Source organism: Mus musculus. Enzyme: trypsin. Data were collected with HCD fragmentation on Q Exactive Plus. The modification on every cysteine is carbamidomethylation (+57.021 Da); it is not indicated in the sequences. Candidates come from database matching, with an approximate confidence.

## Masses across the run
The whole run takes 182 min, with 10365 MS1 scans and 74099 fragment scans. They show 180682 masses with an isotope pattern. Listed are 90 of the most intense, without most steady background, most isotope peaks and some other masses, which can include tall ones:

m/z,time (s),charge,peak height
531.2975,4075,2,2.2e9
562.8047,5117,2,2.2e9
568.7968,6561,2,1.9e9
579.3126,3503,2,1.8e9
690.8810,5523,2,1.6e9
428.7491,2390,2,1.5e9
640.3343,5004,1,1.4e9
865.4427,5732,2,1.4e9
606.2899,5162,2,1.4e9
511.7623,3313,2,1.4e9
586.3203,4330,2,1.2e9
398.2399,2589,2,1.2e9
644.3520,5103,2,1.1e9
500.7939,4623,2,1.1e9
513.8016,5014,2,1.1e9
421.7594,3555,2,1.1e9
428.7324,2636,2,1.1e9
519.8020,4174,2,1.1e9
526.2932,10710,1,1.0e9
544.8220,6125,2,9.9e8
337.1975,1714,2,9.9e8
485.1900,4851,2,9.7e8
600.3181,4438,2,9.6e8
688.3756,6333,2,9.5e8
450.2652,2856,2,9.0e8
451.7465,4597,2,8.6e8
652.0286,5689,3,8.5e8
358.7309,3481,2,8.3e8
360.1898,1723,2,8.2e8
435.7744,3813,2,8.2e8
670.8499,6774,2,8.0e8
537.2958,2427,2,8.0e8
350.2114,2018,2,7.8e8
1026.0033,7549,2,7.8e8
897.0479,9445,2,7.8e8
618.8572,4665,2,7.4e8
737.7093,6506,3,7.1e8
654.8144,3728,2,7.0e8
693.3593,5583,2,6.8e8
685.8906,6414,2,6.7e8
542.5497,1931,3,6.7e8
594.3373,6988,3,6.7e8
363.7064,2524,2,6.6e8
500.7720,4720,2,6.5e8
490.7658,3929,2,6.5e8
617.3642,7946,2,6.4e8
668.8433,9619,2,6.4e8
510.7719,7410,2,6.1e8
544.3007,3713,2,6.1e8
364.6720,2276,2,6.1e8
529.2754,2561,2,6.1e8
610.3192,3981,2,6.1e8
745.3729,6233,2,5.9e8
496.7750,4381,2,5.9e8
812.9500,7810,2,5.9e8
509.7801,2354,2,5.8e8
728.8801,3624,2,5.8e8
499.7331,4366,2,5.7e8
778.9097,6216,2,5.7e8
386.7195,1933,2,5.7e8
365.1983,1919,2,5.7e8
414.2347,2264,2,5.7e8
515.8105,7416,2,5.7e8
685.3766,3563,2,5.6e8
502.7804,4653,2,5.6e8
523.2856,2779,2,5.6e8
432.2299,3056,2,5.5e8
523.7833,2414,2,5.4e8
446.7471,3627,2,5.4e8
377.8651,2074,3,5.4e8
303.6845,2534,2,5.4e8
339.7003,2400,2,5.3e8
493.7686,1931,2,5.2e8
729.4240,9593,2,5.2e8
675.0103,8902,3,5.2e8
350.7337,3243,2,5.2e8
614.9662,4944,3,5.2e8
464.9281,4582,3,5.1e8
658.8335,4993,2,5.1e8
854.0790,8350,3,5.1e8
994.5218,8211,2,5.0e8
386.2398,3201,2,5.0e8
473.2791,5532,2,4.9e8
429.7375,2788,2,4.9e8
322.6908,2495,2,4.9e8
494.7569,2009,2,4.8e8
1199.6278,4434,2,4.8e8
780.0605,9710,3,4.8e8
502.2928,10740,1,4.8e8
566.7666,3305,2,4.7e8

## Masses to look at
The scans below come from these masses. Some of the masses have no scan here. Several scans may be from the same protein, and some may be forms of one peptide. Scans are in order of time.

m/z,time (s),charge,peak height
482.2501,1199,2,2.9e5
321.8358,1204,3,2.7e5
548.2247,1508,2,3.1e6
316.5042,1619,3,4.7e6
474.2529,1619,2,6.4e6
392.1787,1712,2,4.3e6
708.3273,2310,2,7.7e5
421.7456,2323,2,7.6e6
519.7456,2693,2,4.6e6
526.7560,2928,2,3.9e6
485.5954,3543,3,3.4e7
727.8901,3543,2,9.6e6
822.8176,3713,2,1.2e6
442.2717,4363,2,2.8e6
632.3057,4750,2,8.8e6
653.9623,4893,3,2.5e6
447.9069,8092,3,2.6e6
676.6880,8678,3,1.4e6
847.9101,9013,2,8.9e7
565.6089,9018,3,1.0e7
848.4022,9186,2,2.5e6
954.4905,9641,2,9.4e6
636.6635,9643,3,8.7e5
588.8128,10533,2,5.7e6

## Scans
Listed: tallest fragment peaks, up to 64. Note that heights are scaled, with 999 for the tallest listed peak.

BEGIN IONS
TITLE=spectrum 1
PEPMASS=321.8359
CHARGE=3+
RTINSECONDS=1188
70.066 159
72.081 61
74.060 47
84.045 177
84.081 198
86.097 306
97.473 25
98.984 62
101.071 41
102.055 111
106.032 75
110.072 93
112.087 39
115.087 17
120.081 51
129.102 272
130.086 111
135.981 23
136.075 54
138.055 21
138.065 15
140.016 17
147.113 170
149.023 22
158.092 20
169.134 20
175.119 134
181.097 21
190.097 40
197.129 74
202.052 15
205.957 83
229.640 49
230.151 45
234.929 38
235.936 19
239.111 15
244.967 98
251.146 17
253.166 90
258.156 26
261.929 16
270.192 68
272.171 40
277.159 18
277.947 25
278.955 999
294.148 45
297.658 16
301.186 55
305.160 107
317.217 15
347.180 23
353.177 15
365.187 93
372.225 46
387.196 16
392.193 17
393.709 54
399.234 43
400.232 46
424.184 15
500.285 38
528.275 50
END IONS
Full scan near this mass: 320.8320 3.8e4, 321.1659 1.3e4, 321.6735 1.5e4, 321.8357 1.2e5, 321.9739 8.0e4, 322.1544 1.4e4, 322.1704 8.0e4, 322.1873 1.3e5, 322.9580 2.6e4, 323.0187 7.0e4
Fragment assignments:
mz,ion
86.097,Imm-L/I
129.102,y1-18
84.081,Imm-K-17
84.045,Imm-E-18
147.113,y1
102.055,Imm-E
130.086,y1-17
365.187,y3
253.166,b2-17
270.192,b2
301.186,y3-64
528.275,b4
74.060,y1(2+)
372.225,y4-64
294.148,y2
230.151,y2-64
399.234,b3
112.087,Imm-R-17
500.285,a4
ID: LREEAAM(ox)K
ID confidence: 99%
Alternative assignments: none in contention
Protein: Protein FAM162A (Fam162a, Q9D6U8)

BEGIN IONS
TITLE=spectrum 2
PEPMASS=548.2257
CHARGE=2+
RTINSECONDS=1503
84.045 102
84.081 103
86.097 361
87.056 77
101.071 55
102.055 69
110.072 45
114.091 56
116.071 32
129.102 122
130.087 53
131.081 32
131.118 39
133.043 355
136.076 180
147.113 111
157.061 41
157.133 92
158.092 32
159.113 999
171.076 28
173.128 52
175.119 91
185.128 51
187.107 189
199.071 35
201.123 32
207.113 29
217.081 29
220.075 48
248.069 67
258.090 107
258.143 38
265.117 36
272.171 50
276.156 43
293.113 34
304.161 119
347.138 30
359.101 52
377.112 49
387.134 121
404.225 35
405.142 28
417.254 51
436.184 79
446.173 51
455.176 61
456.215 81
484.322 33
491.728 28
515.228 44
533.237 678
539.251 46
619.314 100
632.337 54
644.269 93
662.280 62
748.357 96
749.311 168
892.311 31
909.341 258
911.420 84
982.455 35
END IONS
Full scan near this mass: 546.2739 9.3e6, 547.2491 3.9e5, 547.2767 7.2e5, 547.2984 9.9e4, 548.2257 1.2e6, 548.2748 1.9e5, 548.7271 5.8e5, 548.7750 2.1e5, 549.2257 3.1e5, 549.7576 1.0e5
Fragment assignments:
mz,ion
159.113,a2
533.237,y4
133.043,Imm-C(cam)
909.341,y7
187.107,b2
749.311,y6
129.102,y1-18
387.134,int EPC
147.113,y1
258.090,int PC
84.081,Imm-K-17
84.045,Imm-E-18
644.269,y5-18
436.184,y3
102.055,Imm-E
248.069,int CS
662.280,y5
455.176,y7(2+)
130.087,y1-17
359.101,int CSE-18
446.173,y7-18(2+)
377.112,int CSE
220.075,int CS-28
515.228,y4-18
276.156,y2
258.143,y2-18
199.071,int SE-18
892.311,y7-17
347.138,b3
217.081,int SE
ID: SVCSEPCEK
ID confidence: 99%
Alternative assignments: none in contention
Protein: Metabotropic glutamate receptor 5 (Grm5, Q3UVX5)

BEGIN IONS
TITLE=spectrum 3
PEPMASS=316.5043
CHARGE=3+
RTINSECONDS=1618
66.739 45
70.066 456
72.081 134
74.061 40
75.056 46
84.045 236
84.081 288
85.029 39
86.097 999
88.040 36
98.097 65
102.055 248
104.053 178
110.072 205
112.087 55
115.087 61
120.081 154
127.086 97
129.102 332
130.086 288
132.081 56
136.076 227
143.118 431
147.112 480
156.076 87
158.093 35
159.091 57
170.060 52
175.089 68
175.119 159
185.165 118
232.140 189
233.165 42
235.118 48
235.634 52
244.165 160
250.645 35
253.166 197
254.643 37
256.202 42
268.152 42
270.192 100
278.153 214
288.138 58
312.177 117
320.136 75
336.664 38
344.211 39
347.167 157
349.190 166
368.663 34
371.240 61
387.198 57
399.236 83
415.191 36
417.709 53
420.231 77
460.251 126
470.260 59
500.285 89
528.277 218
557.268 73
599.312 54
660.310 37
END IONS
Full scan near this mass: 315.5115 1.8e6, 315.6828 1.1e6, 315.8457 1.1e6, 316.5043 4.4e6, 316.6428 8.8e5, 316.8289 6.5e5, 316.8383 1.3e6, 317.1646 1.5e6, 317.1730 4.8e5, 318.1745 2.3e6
Compared with scan 1, the neutral mass is about 15.99 Da lighter. The peaks in common include that scan's b2, b3, b4, y1 and y1(2+). Moved by the same mass: scan 1's y2 to 278.153, y3 to 349.190.
Fragment assignments:
mz,ion
86.097,Imm-L/I
147.112,y1
129.102,y1-18
84.081,Imm-K-17
130.086,y1-17
102.055,Imm-E
84.045,Imm-E-18
528.277,b4
278.153,y2
253.166,b2-17
104.053,Imm-M
349.190,y3
270.192,b2
127.086,b2-17(2+)
500.285,a4
399.236,b3
420.231,y4
371.240,a3
112.087,Imm-R-17
599.312,b5
417.709,y7(2+)
74.061,y1(2+)
415.191,int REE
ID: LREEAAMK
ID confidence: 99%
Alternative assignments: none in contention
Protein: Protein FAM162A (Fam162a, Q9D6U8)

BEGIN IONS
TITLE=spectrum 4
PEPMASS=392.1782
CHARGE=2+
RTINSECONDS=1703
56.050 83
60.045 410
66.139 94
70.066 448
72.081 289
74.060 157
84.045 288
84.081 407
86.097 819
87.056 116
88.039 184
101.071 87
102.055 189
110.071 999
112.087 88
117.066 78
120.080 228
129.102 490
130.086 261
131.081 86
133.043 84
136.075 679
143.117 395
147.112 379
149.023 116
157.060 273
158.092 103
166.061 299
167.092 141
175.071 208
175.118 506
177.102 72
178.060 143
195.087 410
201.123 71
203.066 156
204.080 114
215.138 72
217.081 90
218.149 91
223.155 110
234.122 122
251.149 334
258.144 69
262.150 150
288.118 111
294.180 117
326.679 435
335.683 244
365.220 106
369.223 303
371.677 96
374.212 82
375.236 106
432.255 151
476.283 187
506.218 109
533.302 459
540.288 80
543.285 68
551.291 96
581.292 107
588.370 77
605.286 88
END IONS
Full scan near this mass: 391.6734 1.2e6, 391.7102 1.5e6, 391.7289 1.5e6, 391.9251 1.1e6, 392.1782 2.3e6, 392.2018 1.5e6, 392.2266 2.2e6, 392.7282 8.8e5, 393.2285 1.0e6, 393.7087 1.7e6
Fragment assignments:
mz,ion
129.102,y1-18
60.045,a1
84.081,Imm-K-17
147.112,y1
130.086,y1-17
120.080,Imm-F
175.071,a2
88.039,Imm-D
74.060,Imm-T
203.066,b2
294.180,y2
581.292,y5
365.220,y3
ID: SDTDAFK
ID confidence: 90%
Alternative assignments: none in contention
Protein: Carnitine O-palmitoyltransferase 2, mitochondrial (Cpt2, P52825)

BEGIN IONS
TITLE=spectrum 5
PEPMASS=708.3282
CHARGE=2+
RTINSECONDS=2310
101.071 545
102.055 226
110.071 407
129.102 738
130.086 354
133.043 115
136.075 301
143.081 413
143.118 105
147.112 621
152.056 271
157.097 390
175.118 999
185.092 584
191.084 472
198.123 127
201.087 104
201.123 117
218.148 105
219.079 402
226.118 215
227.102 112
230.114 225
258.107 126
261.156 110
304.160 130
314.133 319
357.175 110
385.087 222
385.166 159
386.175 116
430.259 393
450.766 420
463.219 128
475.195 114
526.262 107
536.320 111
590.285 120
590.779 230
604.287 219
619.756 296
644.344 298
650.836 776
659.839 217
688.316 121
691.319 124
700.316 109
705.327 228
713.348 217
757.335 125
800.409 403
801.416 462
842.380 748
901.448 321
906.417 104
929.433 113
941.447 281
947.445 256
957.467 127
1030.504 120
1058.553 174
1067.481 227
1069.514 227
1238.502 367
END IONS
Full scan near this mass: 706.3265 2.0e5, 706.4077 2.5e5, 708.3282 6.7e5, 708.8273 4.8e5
Fragment assignments:
mz,ion
175.118,y1
842.380,y6
101.071,Imm-Q
191.084,a2
110.071,Imm-H
219.079,b2
941.447,y7
590.779,y9-17(2+)
705.327,y5
1069.514,y8
102.055,Imm-E
304.160,y2
688.316,y5-17
590.285,y9-18(2+)
133.043,Imm-C(cam)
475.195,b4
526.262,y8-18(2+)
ID: SMQQVHQCIER
ID confidence: 99%
Alternative assignments: none in contention
Protein: Protein FAM136A (Fam136a, Q9CR98)

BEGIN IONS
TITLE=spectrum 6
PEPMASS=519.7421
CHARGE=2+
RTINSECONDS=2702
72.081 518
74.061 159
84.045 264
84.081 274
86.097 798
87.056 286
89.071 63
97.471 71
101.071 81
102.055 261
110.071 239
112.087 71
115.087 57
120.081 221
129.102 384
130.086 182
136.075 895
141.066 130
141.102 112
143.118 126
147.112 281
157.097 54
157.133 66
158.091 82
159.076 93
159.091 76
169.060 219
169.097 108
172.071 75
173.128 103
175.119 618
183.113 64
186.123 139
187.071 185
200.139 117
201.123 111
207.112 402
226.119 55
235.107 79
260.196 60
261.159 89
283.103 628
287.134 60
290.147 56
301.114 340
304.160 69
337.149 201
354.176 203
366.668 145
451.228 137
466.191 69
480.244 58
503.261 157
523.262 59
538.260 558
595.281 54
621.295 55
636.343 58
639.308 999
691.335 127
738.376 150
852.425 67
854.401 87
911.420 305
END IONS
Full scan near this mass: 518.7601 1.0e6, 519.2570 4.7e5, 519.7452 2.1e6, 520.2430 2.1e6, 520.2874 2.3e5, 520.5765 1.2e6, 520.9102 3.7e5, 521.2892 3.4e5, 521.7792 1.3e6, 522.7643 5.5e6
Fragment assignments:
mz,ion
639.308,y5
283.103,b3-18
175.119,y1
538.260,y4
72.081,Imm-V
207.112,int SF-28
301.114,b3
87.056,Imm-N
84.045,Imm-E-18
102.055,a1
120.081,Imm-F
169.060,b2-18
187.071,b2
74.061,Imm-T
738.376,y6
451.228,y3
201.123,int VT
173.128,int VT-28
159.076,a2
158.091,y1-17
235.107,int SF
172.071,int GN
112.087,Imm-R-17
304.160,y2
852.425,y7
183.113,int VT-18
287.134,y2-17
621.295,y5-18
ID: EGNVTSFER
ID confidence: 90%
Alternative assignments: none in contention
Protein: Magnesium transporter MRS2 homolog, mitochondrial (Mrs2, Q5NCE8)

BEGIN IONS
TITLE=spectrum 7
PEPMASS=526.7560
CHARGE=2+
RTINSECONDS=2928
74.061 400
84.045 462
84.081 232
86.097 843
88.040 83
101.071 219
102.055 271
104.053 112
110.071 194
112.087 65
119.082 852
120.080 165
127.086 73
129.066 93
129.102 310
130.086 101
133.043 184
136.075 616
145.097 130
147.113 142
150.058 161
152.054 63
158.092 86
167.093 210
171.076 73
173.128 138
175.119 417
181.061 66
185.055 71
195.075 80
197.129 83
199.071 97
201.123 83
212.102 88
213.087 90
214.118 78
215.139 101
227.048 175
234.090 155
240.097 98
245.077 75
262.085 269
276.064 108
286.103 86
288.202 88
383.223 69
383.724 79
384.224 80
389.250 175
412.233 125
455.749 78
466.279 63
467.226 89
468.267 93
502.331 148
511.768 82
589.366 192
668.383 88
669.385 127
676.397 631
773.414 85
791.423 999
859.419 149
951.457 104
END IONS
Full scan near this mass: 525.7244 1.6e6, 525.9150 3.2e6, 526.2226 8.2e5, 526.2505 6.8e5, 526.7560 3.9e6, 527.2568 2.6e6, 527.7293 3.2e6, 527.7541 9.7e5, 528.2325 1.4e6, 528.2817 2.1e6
Fragment assignments:
mz,ion
791.423,y7
86.097,Imm-L/I
676.397,y6
175.119,y1
74.061,a1
262.085,b2
589.366,y5
133.043,Imm-C(cam)
389.250,y3
234.090,a2
502.331,y4
951.457,y8
467.226,y8-18(2+)
288.202,y2
158.092,y1-17
773.414,y7-18
112.087,Imm-R-17
ID: TCN(deam)SSLTLR
ID confidence: 99%
Alternative assignments: none in contention
Protein: Metabotropic glutamate receptor 5 (Grm5, Q3UVX5)

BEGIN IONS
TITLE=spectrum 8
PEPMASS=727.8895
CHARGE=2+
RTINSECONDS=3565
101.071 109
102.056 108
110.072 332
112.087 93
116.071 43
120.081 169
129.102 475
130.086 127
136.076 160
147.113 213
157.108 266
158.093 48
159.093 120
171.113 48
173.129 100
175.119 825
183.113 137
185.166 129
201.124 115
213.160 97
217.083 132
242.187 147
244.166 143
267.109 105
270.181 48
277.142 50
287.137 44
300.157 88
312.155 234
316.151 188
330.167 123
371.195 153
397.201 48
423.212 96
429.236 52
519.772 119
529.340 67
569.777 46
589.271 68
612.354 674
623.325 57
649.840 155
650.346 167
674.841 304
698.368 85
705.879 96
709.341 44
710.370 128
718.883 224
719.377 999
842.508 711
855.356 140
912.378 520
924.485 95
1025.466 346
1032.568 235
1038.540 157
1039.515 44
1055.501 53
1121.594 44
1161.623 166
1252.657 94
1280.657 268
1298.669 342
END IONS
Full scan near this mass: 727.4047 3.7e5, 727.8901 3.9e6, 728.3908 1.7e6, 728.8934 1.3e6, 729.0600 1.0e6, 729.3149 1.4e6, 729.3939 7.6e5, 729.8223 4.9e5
Fragment assignments:
mz,ion
719.377,p-17(2+)
175.119,y1
1298.669,y11
110.072,Imm-H
1280.657,b11
157.108,y1-18
1032.568,y9
718.883,p-18(2+)
650.346,y11(2+) isotope
1161.623,y10
1038.540,b9
649.840,y11(2+)
519.772,b9(2+)
102.056,Imm-E
423.212,b3
924.485,b8
1252.657,a11
112.087,Imm-R-17
623.325,b5
277.142,b2-17
158.093,y1-17
397.201,b7-18(2+)
287.137,y2-17
ID: RHESLTSLNLER
ID confidence: 99%
Alternative assignments: none in contention
Protein: Protein FAM162A (Fam162a, Q9D6U8)
Looks chimeric with: ISEVLGGSGYNSDR, charge 2, m/z 727.35; its peaks: b2 201.124, b3 330.167, b4 429.236, y8 855.356, y9 912.378, y10 1025.466

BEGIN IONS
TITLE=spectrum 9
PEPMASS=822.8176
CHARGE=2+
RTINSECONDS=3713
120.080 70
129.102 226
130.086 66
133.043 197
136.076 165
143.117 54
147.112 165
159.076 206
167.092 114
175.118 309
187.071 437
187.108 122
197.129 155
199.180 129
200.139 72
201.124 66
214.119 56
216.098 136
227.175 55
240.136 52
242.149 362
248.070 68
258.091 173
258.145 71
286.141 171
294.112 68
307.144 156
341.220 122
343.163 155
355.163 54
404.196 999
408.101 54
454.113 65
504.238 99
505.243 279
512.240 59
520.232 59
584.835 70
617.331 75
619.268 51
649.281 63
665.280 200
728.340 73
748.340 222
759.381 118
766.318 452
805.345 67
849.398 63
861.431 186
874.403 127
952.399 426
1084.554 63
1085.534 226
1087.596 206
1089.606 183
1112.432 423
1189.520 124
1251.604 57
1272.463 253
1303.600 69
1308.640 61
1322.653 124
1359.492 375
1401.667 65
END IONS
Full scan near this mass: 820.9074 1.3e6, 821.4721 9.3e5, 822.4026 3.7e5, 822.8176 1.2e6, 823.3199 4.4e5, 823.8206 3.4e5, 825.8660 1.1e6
Fragment assignments:
mz,ion
404.196,y3
766.318,y6
187.071,b2
952.399,y7
1112.432,y8
1359.492,y10
505.243,y4
1272.463,y9
129.102,y1-18
159.076,a2
665.280,y5
133.043,Imm-C(cam)
258.091,int PC
286.141,b3
147.112,y1
307.144,y2
187.108,int VS
258.145,a3
248.070,int SC
130.086,y1-17
355.163,b4-18
408.101,int SCC
ID: GEVSCCWTCTPCK
ID confidence: 99%
Alternative assignments: none in contention
Protein: Metabotropic glutamate receptor 5 (Grm5, Q3UVX5)
Looks chimeric with: IQVLQQQADDAEER, charge 2, m/z 821.91; its peaks: y1 175.118, b2 242.149, b3 341.220, y4 504.238, y5 619.268, y12 1401.667

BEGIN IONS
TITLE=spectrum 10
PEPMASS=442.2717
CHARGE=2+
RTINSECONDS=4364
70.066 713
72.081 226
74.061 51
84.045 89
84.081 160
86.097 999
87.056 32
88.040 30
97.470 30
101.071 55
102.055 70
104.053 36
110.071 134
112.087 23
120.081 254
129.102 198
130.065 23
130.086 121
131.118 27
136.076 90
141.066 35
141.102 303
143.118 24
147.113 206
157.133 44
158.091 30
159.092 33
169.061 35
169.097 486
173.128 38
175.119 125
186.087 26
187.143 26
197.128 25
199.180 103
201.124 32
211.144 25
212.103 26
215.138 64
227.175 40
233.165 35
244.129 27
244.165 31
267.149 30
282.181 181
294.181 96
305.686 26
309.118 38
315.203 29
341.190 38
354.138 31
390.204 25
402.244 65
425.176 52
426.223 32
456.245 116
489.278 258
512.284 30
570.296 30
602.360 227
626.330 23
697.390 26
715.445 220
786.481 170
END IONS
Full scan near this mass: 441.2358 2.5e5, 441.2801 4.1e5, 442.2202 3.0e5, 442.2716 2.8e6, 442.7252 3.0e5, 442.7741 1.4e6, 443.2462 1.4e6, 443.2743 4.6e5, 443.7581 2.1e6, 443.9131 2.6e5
Fragment assignments:
mz,ion
86.097,Imm-L/I
70.066,Imm-P
169.097,b2
141.102,a2
489.278,y5
602.360,y6
715.445,y7
282.181,b3
786.481,y8
175.119,y1
199.180,int LL-28
402.244,y4
227.175,int LL
173.128,int LS-28
201.124,int LS
158.091,y1-17
112.087,Imm-R-17
ID: PALLSGGLR
ID confidence: 99%
Alternative assignments: none in contention
Protein: Diacylglycerol kinase beta (Dgkb, Q6NS52)

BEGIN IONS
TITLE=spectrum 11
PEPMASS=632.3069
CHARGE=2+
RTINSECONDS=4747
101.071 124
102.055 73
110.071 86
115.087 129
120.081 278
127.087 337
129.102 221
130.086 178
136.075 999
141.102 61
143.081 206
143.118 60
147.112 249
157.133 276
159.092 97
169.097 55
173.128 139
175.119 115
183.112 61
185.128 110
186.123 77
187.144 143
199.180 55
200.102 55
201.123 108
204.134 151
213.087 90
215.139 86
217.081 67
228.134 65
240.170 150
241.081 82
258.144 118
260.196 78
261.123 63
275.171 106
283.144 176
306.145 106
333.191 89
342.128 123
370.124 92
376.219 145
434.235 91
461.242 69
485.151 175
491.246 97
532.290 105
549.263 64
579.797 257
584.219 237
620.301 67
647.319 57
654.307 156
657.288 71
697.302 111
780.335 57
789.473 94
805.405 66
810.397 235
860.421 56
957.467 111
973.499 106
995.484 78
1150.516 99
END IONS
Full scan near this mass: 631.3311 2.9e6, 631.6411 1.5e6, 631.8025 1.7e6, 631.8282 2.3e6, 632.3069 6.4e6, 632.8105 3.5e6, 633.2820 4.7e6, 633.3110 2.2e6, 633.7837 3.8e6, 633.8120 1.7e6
Fragment assignments:
mz,ion
147.112,y1
129.102,y1-18
130.086,y1-17
173.128,a2
101.071,Imm-Q
201.123,b2
532.290,y4
1150.516,y9
159.092,Imm-W
333.191,y2
102.055,Imm-E
805.405,y6
183.112,b2-18
ID: ISEECIAQWK
ID confidence: 90%
Alternative assignments: none in contention
Protein: Tyrosine--tRNA ligase, cytoplasmic (Yars1, Q91WQ3)

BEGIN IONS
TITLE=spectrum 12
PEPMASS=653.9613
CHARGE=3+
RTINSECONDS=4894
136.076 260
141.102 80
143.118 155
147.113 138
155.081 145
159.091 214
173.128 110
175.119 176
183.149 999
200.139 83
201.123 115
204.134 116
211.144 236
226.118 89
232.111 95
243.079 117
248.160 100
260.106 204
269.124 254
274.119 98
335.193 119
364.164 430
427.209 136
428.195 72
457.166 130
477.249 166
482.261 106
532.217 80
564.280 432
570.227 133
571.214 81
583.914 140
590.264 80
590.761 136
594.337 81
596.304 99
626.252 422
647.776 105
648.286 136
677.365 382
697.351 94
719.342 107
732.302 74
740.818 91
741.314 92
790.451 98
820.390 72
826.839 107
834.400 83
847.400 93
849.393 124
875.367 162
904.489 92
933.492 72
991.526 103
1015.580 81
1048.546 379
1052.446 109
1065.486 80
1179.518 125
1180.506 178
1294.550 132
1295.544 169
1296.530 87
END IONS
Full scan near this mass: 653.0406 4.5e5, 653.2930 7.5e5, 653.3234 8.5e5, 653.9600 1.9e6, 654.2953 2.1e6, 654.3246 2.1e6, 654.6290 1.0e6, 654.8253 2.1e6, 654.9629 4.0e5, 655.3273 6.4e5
Fragment assignments: no ion series assigned
ID: unidentified

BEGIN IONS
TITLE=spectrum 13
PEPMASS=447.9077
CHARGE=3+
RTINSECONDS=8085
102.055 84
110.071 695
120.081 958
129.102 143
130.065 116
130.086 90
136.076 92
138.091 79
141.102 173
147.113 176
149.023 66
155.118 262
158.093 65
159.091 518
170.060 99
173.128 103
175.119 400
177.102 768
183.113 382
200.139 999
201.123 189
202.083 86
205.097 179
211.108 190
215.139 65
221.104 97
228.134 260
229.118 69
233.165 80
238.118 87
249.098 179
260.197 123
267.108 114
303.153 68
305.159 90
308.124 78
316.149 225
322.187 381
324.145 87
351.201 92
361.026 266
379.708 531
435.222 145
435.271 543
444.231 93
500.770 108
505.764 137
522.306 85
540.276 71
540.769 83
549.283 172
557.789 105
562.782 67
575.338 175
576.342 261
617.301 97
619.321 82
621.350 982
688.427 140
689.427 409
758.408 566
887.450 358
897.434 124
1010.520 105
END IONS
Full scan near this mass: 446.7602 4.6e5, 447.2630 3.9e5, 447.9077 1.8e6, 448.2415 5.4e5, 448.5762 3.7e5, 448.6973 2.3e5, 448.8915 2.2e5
Fragment assignments:
mz,ion
200.139,a2
621.350,y4
120.081,Imm-F
110.071,Imm-H
758.408,y5
435.271,y3
379.708,y5(2+)
159.091,Imm-W
175.119,y1
322.187,y2
887.450,y6
228.134,b2
211.108,b2-17
249.098,int EH-18
549.283,y8-17(2+)
435.222,y6-18(2+)
267.108,int EH
500.770,y7(2+)
557.789,y8(2+)
444.231,y6(2+)
305.159,y2-17
324.145,int HW
102.055,Imm-E
158.093,y1-17
ID: NLNLEHWLFR
ID confidence: 99%
Alternative assignments: none in contention
Protein: Magnesium transporter MRS2 homolog, mitochondrial (Mrs2, Q5NCE8)

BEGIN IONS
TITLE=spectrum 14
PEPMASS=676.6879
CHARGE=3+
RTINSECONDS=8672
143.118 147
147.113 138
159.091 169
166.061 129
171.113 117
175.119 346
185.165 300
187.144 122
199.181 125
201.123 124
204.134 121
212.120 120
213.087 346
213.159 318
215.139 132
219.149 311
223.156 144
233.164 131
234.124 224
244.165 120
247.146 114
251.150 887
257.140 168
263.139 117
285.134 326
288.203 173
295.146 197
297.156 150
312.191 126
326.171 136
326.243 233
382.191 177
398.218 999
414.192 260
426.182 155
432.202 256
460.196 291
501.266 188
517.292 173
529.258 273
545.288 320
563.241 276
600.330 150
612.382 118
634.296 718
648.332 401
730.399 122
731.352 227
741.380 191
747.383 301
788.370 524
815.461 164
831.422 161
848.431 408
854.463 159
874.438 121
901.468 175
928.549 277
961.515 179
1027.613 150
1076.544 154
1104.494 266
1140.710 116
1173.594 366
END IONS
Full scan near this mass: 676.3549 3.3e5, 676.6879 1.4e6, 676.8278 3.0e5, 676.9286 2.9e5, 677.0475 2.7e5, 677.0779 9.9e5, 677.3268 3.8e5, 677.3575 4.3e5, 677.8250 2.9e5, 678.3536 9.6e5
Fragment assignments:
mz,ion
634.296,y5
848.431,y7
1173.594,y10
175.119,y1
747.383,y6
741.380,b7
961.515,y8
288.203,y2
854.463,b8
1076.544,y9
297.156,b3-18
326.171,int LPN(deam)
312.191,int PTL
ID: INSDPTLLPN(deam)ITLGCEIR as its M+1 isotope
ID confidence: 90%
Alternative assignments: none in contention
Protein: Metabotropic glutamate receptor 5 (Grm5, Q3UVX5)

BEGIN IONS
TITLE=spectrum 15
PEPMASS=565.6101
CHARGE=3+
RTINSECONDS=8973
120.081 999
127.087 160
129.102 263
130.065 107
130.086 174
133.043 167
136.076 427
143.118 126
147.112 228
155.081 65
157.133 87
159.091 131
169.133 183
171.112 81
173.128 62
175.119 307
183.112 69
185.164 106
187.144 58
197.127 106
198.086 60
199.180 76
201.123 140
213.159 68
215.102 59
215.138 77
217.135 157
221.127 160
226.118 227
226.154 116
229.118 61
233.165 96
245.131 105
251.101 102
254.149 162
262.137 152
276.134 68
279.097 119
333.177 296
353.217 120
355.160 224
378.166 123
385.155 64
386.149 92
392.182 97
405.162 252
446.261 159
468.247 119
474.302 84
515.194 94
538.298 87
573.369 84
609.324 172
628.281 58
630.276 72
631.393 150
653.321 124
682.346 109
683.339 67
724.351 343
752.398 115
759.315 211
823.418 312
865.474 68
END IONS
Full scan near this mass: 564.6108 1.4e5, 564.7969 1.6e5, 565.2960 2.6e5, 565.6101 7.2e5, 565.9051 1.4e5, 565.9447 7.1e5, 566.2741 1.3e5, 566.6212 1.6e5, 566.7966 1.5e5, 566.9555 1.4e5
Fragment assignments:
mz,ion
136.076,Imm-Y
724.351,y6
823.418,y7
333.177,y3
129.102,y1-18
405.162,b3
147.112,y1
355.160,int PQE
759.315,b6
130.086,y1-17
609.324,y5
133.043,Imm-C(cam)
446.261,y4
217.135,a2
262.137,y2
378.166,int VDY
468.247,int PQEI
245.131,b2
392.182,int DYI
515.194,int CPQE
386.149,int CPQ
630.276,b5
ID: LMCPQEIVDYIADK
ID confidence: 99%
Alternative assignments: none in contention
Protein: Acyl carrier protein, mitochondrial (Ndufab1, Q9CR21)

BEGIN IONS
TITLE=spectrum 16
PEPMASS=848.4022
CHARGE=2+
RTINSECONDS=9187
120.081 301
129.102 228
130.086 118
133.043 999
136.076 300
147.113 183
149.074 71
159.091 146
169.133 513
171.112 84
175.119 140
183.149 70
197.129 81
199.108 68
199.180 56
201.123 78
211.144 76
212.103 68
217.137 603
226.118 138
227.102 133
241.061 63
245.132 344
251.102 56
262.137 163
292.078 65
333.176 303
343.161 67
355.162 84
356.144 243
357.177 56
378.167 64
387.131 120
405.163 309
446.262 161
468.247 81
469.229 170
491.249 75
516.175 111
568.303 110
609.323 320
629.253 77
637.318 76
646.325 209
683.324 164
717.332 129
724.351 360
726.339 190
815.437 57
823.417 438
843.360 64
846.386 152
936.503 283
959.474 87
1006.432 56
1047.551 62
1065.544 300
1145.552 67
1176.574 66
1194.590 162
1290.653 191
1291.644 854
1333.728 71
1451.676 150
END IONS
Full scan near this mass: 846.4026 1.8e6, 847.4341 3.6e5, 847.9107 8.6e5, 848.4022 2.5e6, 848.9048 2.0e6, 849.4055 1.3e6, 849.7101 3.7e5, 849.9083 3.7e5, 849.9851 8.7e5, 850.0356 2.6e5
Against scan 15, this peptide measures about 0.98 Da heavier. Shared peaks include that scan's b3, y1, y2, y3, y4, y5, y6 and y7.
Fragment assignments:
mz,ion
133.043,Imm-C(cam)
1291.644,y11
217.137,a2
823.417,y7
724.351,y6
245.132,b2
609.323,y5
405.163,b3
333.176,y3
136.076,Imm-Y
1065.544,y9
936.503,y8
356.144,int PQ(deam)E
129.102,y1-18
646.325,y11(2+)
726.339,y12(2+)
147.113,y1
469.229,int PQ(deam)EI
683.324,int PQ(deam)EIVD
262.137,y2
1194.590,y10
446.262,y4
1451.676,y12
227.102,int PQ(deam)
717.332,y12-18(2+)
387.131,int CPQ(deam)
130.086,y1-17
516.175,int CPQ(deam)E
637.318,y11-18(2+)
491.249,int IVDY
199.108,int PQ(deam)-28
1176.574,y10-18
292.078,int MC
378.167,int VDY
ID: LMCPQ(deam)EIVDYIADK
ID confidence: 99%
Alternative assignments: none in contention
Protein: Acyl carrier protein, mitochondrial (Ndufab1, Q9CR21)

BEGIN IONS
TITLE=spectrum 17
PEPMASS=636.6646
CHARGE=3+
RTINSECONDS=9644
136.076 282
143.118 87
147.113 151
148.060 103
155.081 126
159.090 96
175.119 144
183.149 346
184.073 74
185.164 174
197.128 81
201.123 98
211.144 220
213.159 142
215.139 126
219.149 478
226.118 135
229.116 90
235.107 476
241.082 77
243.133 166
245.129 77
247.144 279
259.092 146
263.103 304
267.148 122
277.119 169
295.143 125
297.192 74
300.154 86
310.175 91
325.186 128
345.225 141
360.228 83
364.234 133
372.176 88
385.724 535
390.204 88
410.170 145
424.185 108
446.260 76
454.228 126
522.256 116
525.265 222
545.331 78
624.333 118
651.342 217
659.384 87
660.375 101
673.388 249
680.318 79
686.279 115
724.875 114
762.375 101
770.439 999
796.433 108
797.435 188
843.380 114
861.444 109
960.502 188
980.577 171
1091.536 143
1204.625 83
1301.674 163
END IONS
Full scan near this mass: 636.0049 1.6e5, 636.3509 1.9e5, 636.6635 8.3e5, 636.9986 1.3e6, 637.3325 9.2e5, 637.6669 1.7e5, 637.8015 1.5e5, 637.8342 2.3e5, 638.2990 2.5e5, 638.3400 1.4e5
Fragment assignments:
mz,ion
770.439,y8
385.724,y8(2+)
235.107,a2
263.103,b2
673.388,y7
525.265,int PGAVEA
980.577,y10
147.113,y1
410.170,b3
226.118,int PGA
325.186,int PGAV
454.228,int PGAVE
686.279,b5
424.185,int FFE
372.176,int ELE
390.204,int FEL
300.154,int AVE
545.331,y5
446.260,y4
ID: DFFFELEPLPGAVEAVK
ID confidence: 99%
Alternative assignments: none in contention
Protein: 5'(3')-deoxyribonucleotidase, mitochondrial (Nt5m, Q8VCE6)

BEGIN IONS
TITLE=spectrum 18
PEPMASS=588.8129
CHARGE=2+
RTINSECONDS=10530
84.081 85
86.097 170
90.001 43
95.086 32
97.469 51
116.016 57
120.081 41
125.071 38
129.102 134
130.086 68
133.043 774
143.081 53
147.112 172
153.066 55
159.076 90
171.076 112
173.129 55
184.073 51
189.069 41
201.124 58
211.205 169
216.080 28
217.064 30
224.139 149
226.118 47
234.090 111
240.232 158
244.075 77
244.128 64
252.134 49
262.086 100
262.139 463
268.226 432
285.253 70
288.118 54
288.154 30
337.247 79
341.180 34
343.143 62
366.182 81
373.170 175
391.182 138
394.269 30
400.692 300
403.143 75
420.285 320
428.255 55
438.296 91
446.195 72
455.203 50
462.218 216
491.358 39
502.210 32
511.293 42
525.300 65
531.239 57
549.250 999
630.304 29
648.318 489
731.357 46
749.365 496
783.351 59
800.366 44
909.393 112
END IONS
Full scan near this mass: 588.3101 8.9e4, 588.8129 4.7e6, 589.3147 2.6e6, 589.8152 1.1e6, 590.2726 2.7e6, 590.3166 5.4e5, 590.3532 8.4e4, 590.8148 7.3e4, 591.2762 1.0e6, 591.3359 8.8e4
Fragment assignments:
mz,ion
549.250,y5
133.043,Imm-C(cam)
749.365,y7
648.318,y6
262.139,y2
268.226,b1
462.218,y4
373.170,y3-18
147.112,y1
240.232,a1
391.182,y3
129.102,y1-18
909.393,y8
234.090,int CT-28
262.086,int CT
159.076,int SA
84.081,Imm-K-17
366.182,y7-18(2+)
244.075,int CT-18
403.143,int SAED
446.195,y8-18(2+)
130.086,y1-17
244.128,y2-18
201.124,int TV
531.239,y5-18
173.129,int TV-28
428.255,b2
288.118,int SAE
455.203,y8(2+)
731.357,y7-18
511.293,b3-18
288.154,int TVS
630.304,y6-18
ID: (myr)-GCTVSAEDK
ID confidence: 90%
Alternative assignments: none in contention
Protein: Guanine nucleotide-binding protein G(i) subunit alpha-2 (Gnai2, P08752)

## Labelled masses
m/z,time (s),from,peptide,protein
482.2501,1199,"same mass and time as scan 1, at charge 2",LREEAAM(ox)K,Fam162a
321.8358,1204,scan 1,LREEAAM(ox)K,Fam162a
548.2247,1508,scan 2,SVCSEPCEK,Grm5
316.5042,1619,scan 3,LREEAAMK,Fam162a
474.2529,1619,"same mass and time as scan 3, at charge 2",LREEAAMK,Fam162a
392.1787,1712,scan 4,SDTDAFK,Cpt2
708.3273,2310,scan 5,SMQQVHQCIER,Fam136a
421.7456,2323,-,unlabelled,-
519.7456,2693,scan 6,EGNVTSFER,Mrs2
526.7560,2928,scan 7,TCN(deam)SSLTLR,Grm5
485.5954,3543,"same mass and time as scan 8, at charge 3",RHESLTSLNLER,Fam162a
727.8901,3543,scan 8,RHESLTSLNLER,Fam162a
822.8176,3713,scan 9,GEVSCCWTCTPCK,Grm5
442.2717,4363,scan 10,PALLSGGLR,Dgkb
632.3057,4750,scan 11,ISEECIAQWK,Yars1
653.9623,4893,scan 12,unlabelled,-
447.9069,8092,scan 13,NLNLEHWLFR,Mrs2
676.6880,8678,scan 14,INSDPTLLPN(deam)ITLGCEIR as its M+1 isotope,Grm5
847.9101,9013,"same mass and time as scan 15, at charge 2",LMCPQEIVDYIADK,Ndufab1
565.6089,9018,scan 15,LMCPQEIVDYIADK,Ndufab1
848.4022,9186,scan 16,LMCPQ(deam)EIVDYIADK,Ndufab1
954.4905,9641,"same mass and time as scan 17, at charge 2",DFFFELEPLPGAVEAVK,Nt5m
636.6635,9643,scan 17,DFFFELEPLPGAVEAVK,Nt5m
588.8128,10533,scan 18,(myr)-GCTVSAEDK,Gnai2

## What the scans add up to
- Scans 1, 3 and 8: 2 peptides of Protein FAM162A (Fam162a, Q9D6U8). These scans cover residues 129-140 and 144-151 of its 155 residues.
- Scans 2, 7, 9 and 14: 4 peptides of Metabotropic glutamate receptor 5 (Grm5, Q3UVX5). These scans cover residues 79-96, 379-387, 508-516 and 525-537 of its 1203 residues.
- Scans 6 and 13: 2 peptides of Magnesium transporter MRS2 homolog, mitochondrial (Mrs2, Q5NCE8). These scans cover residues 85-93 and 147-156 of its 434 residues.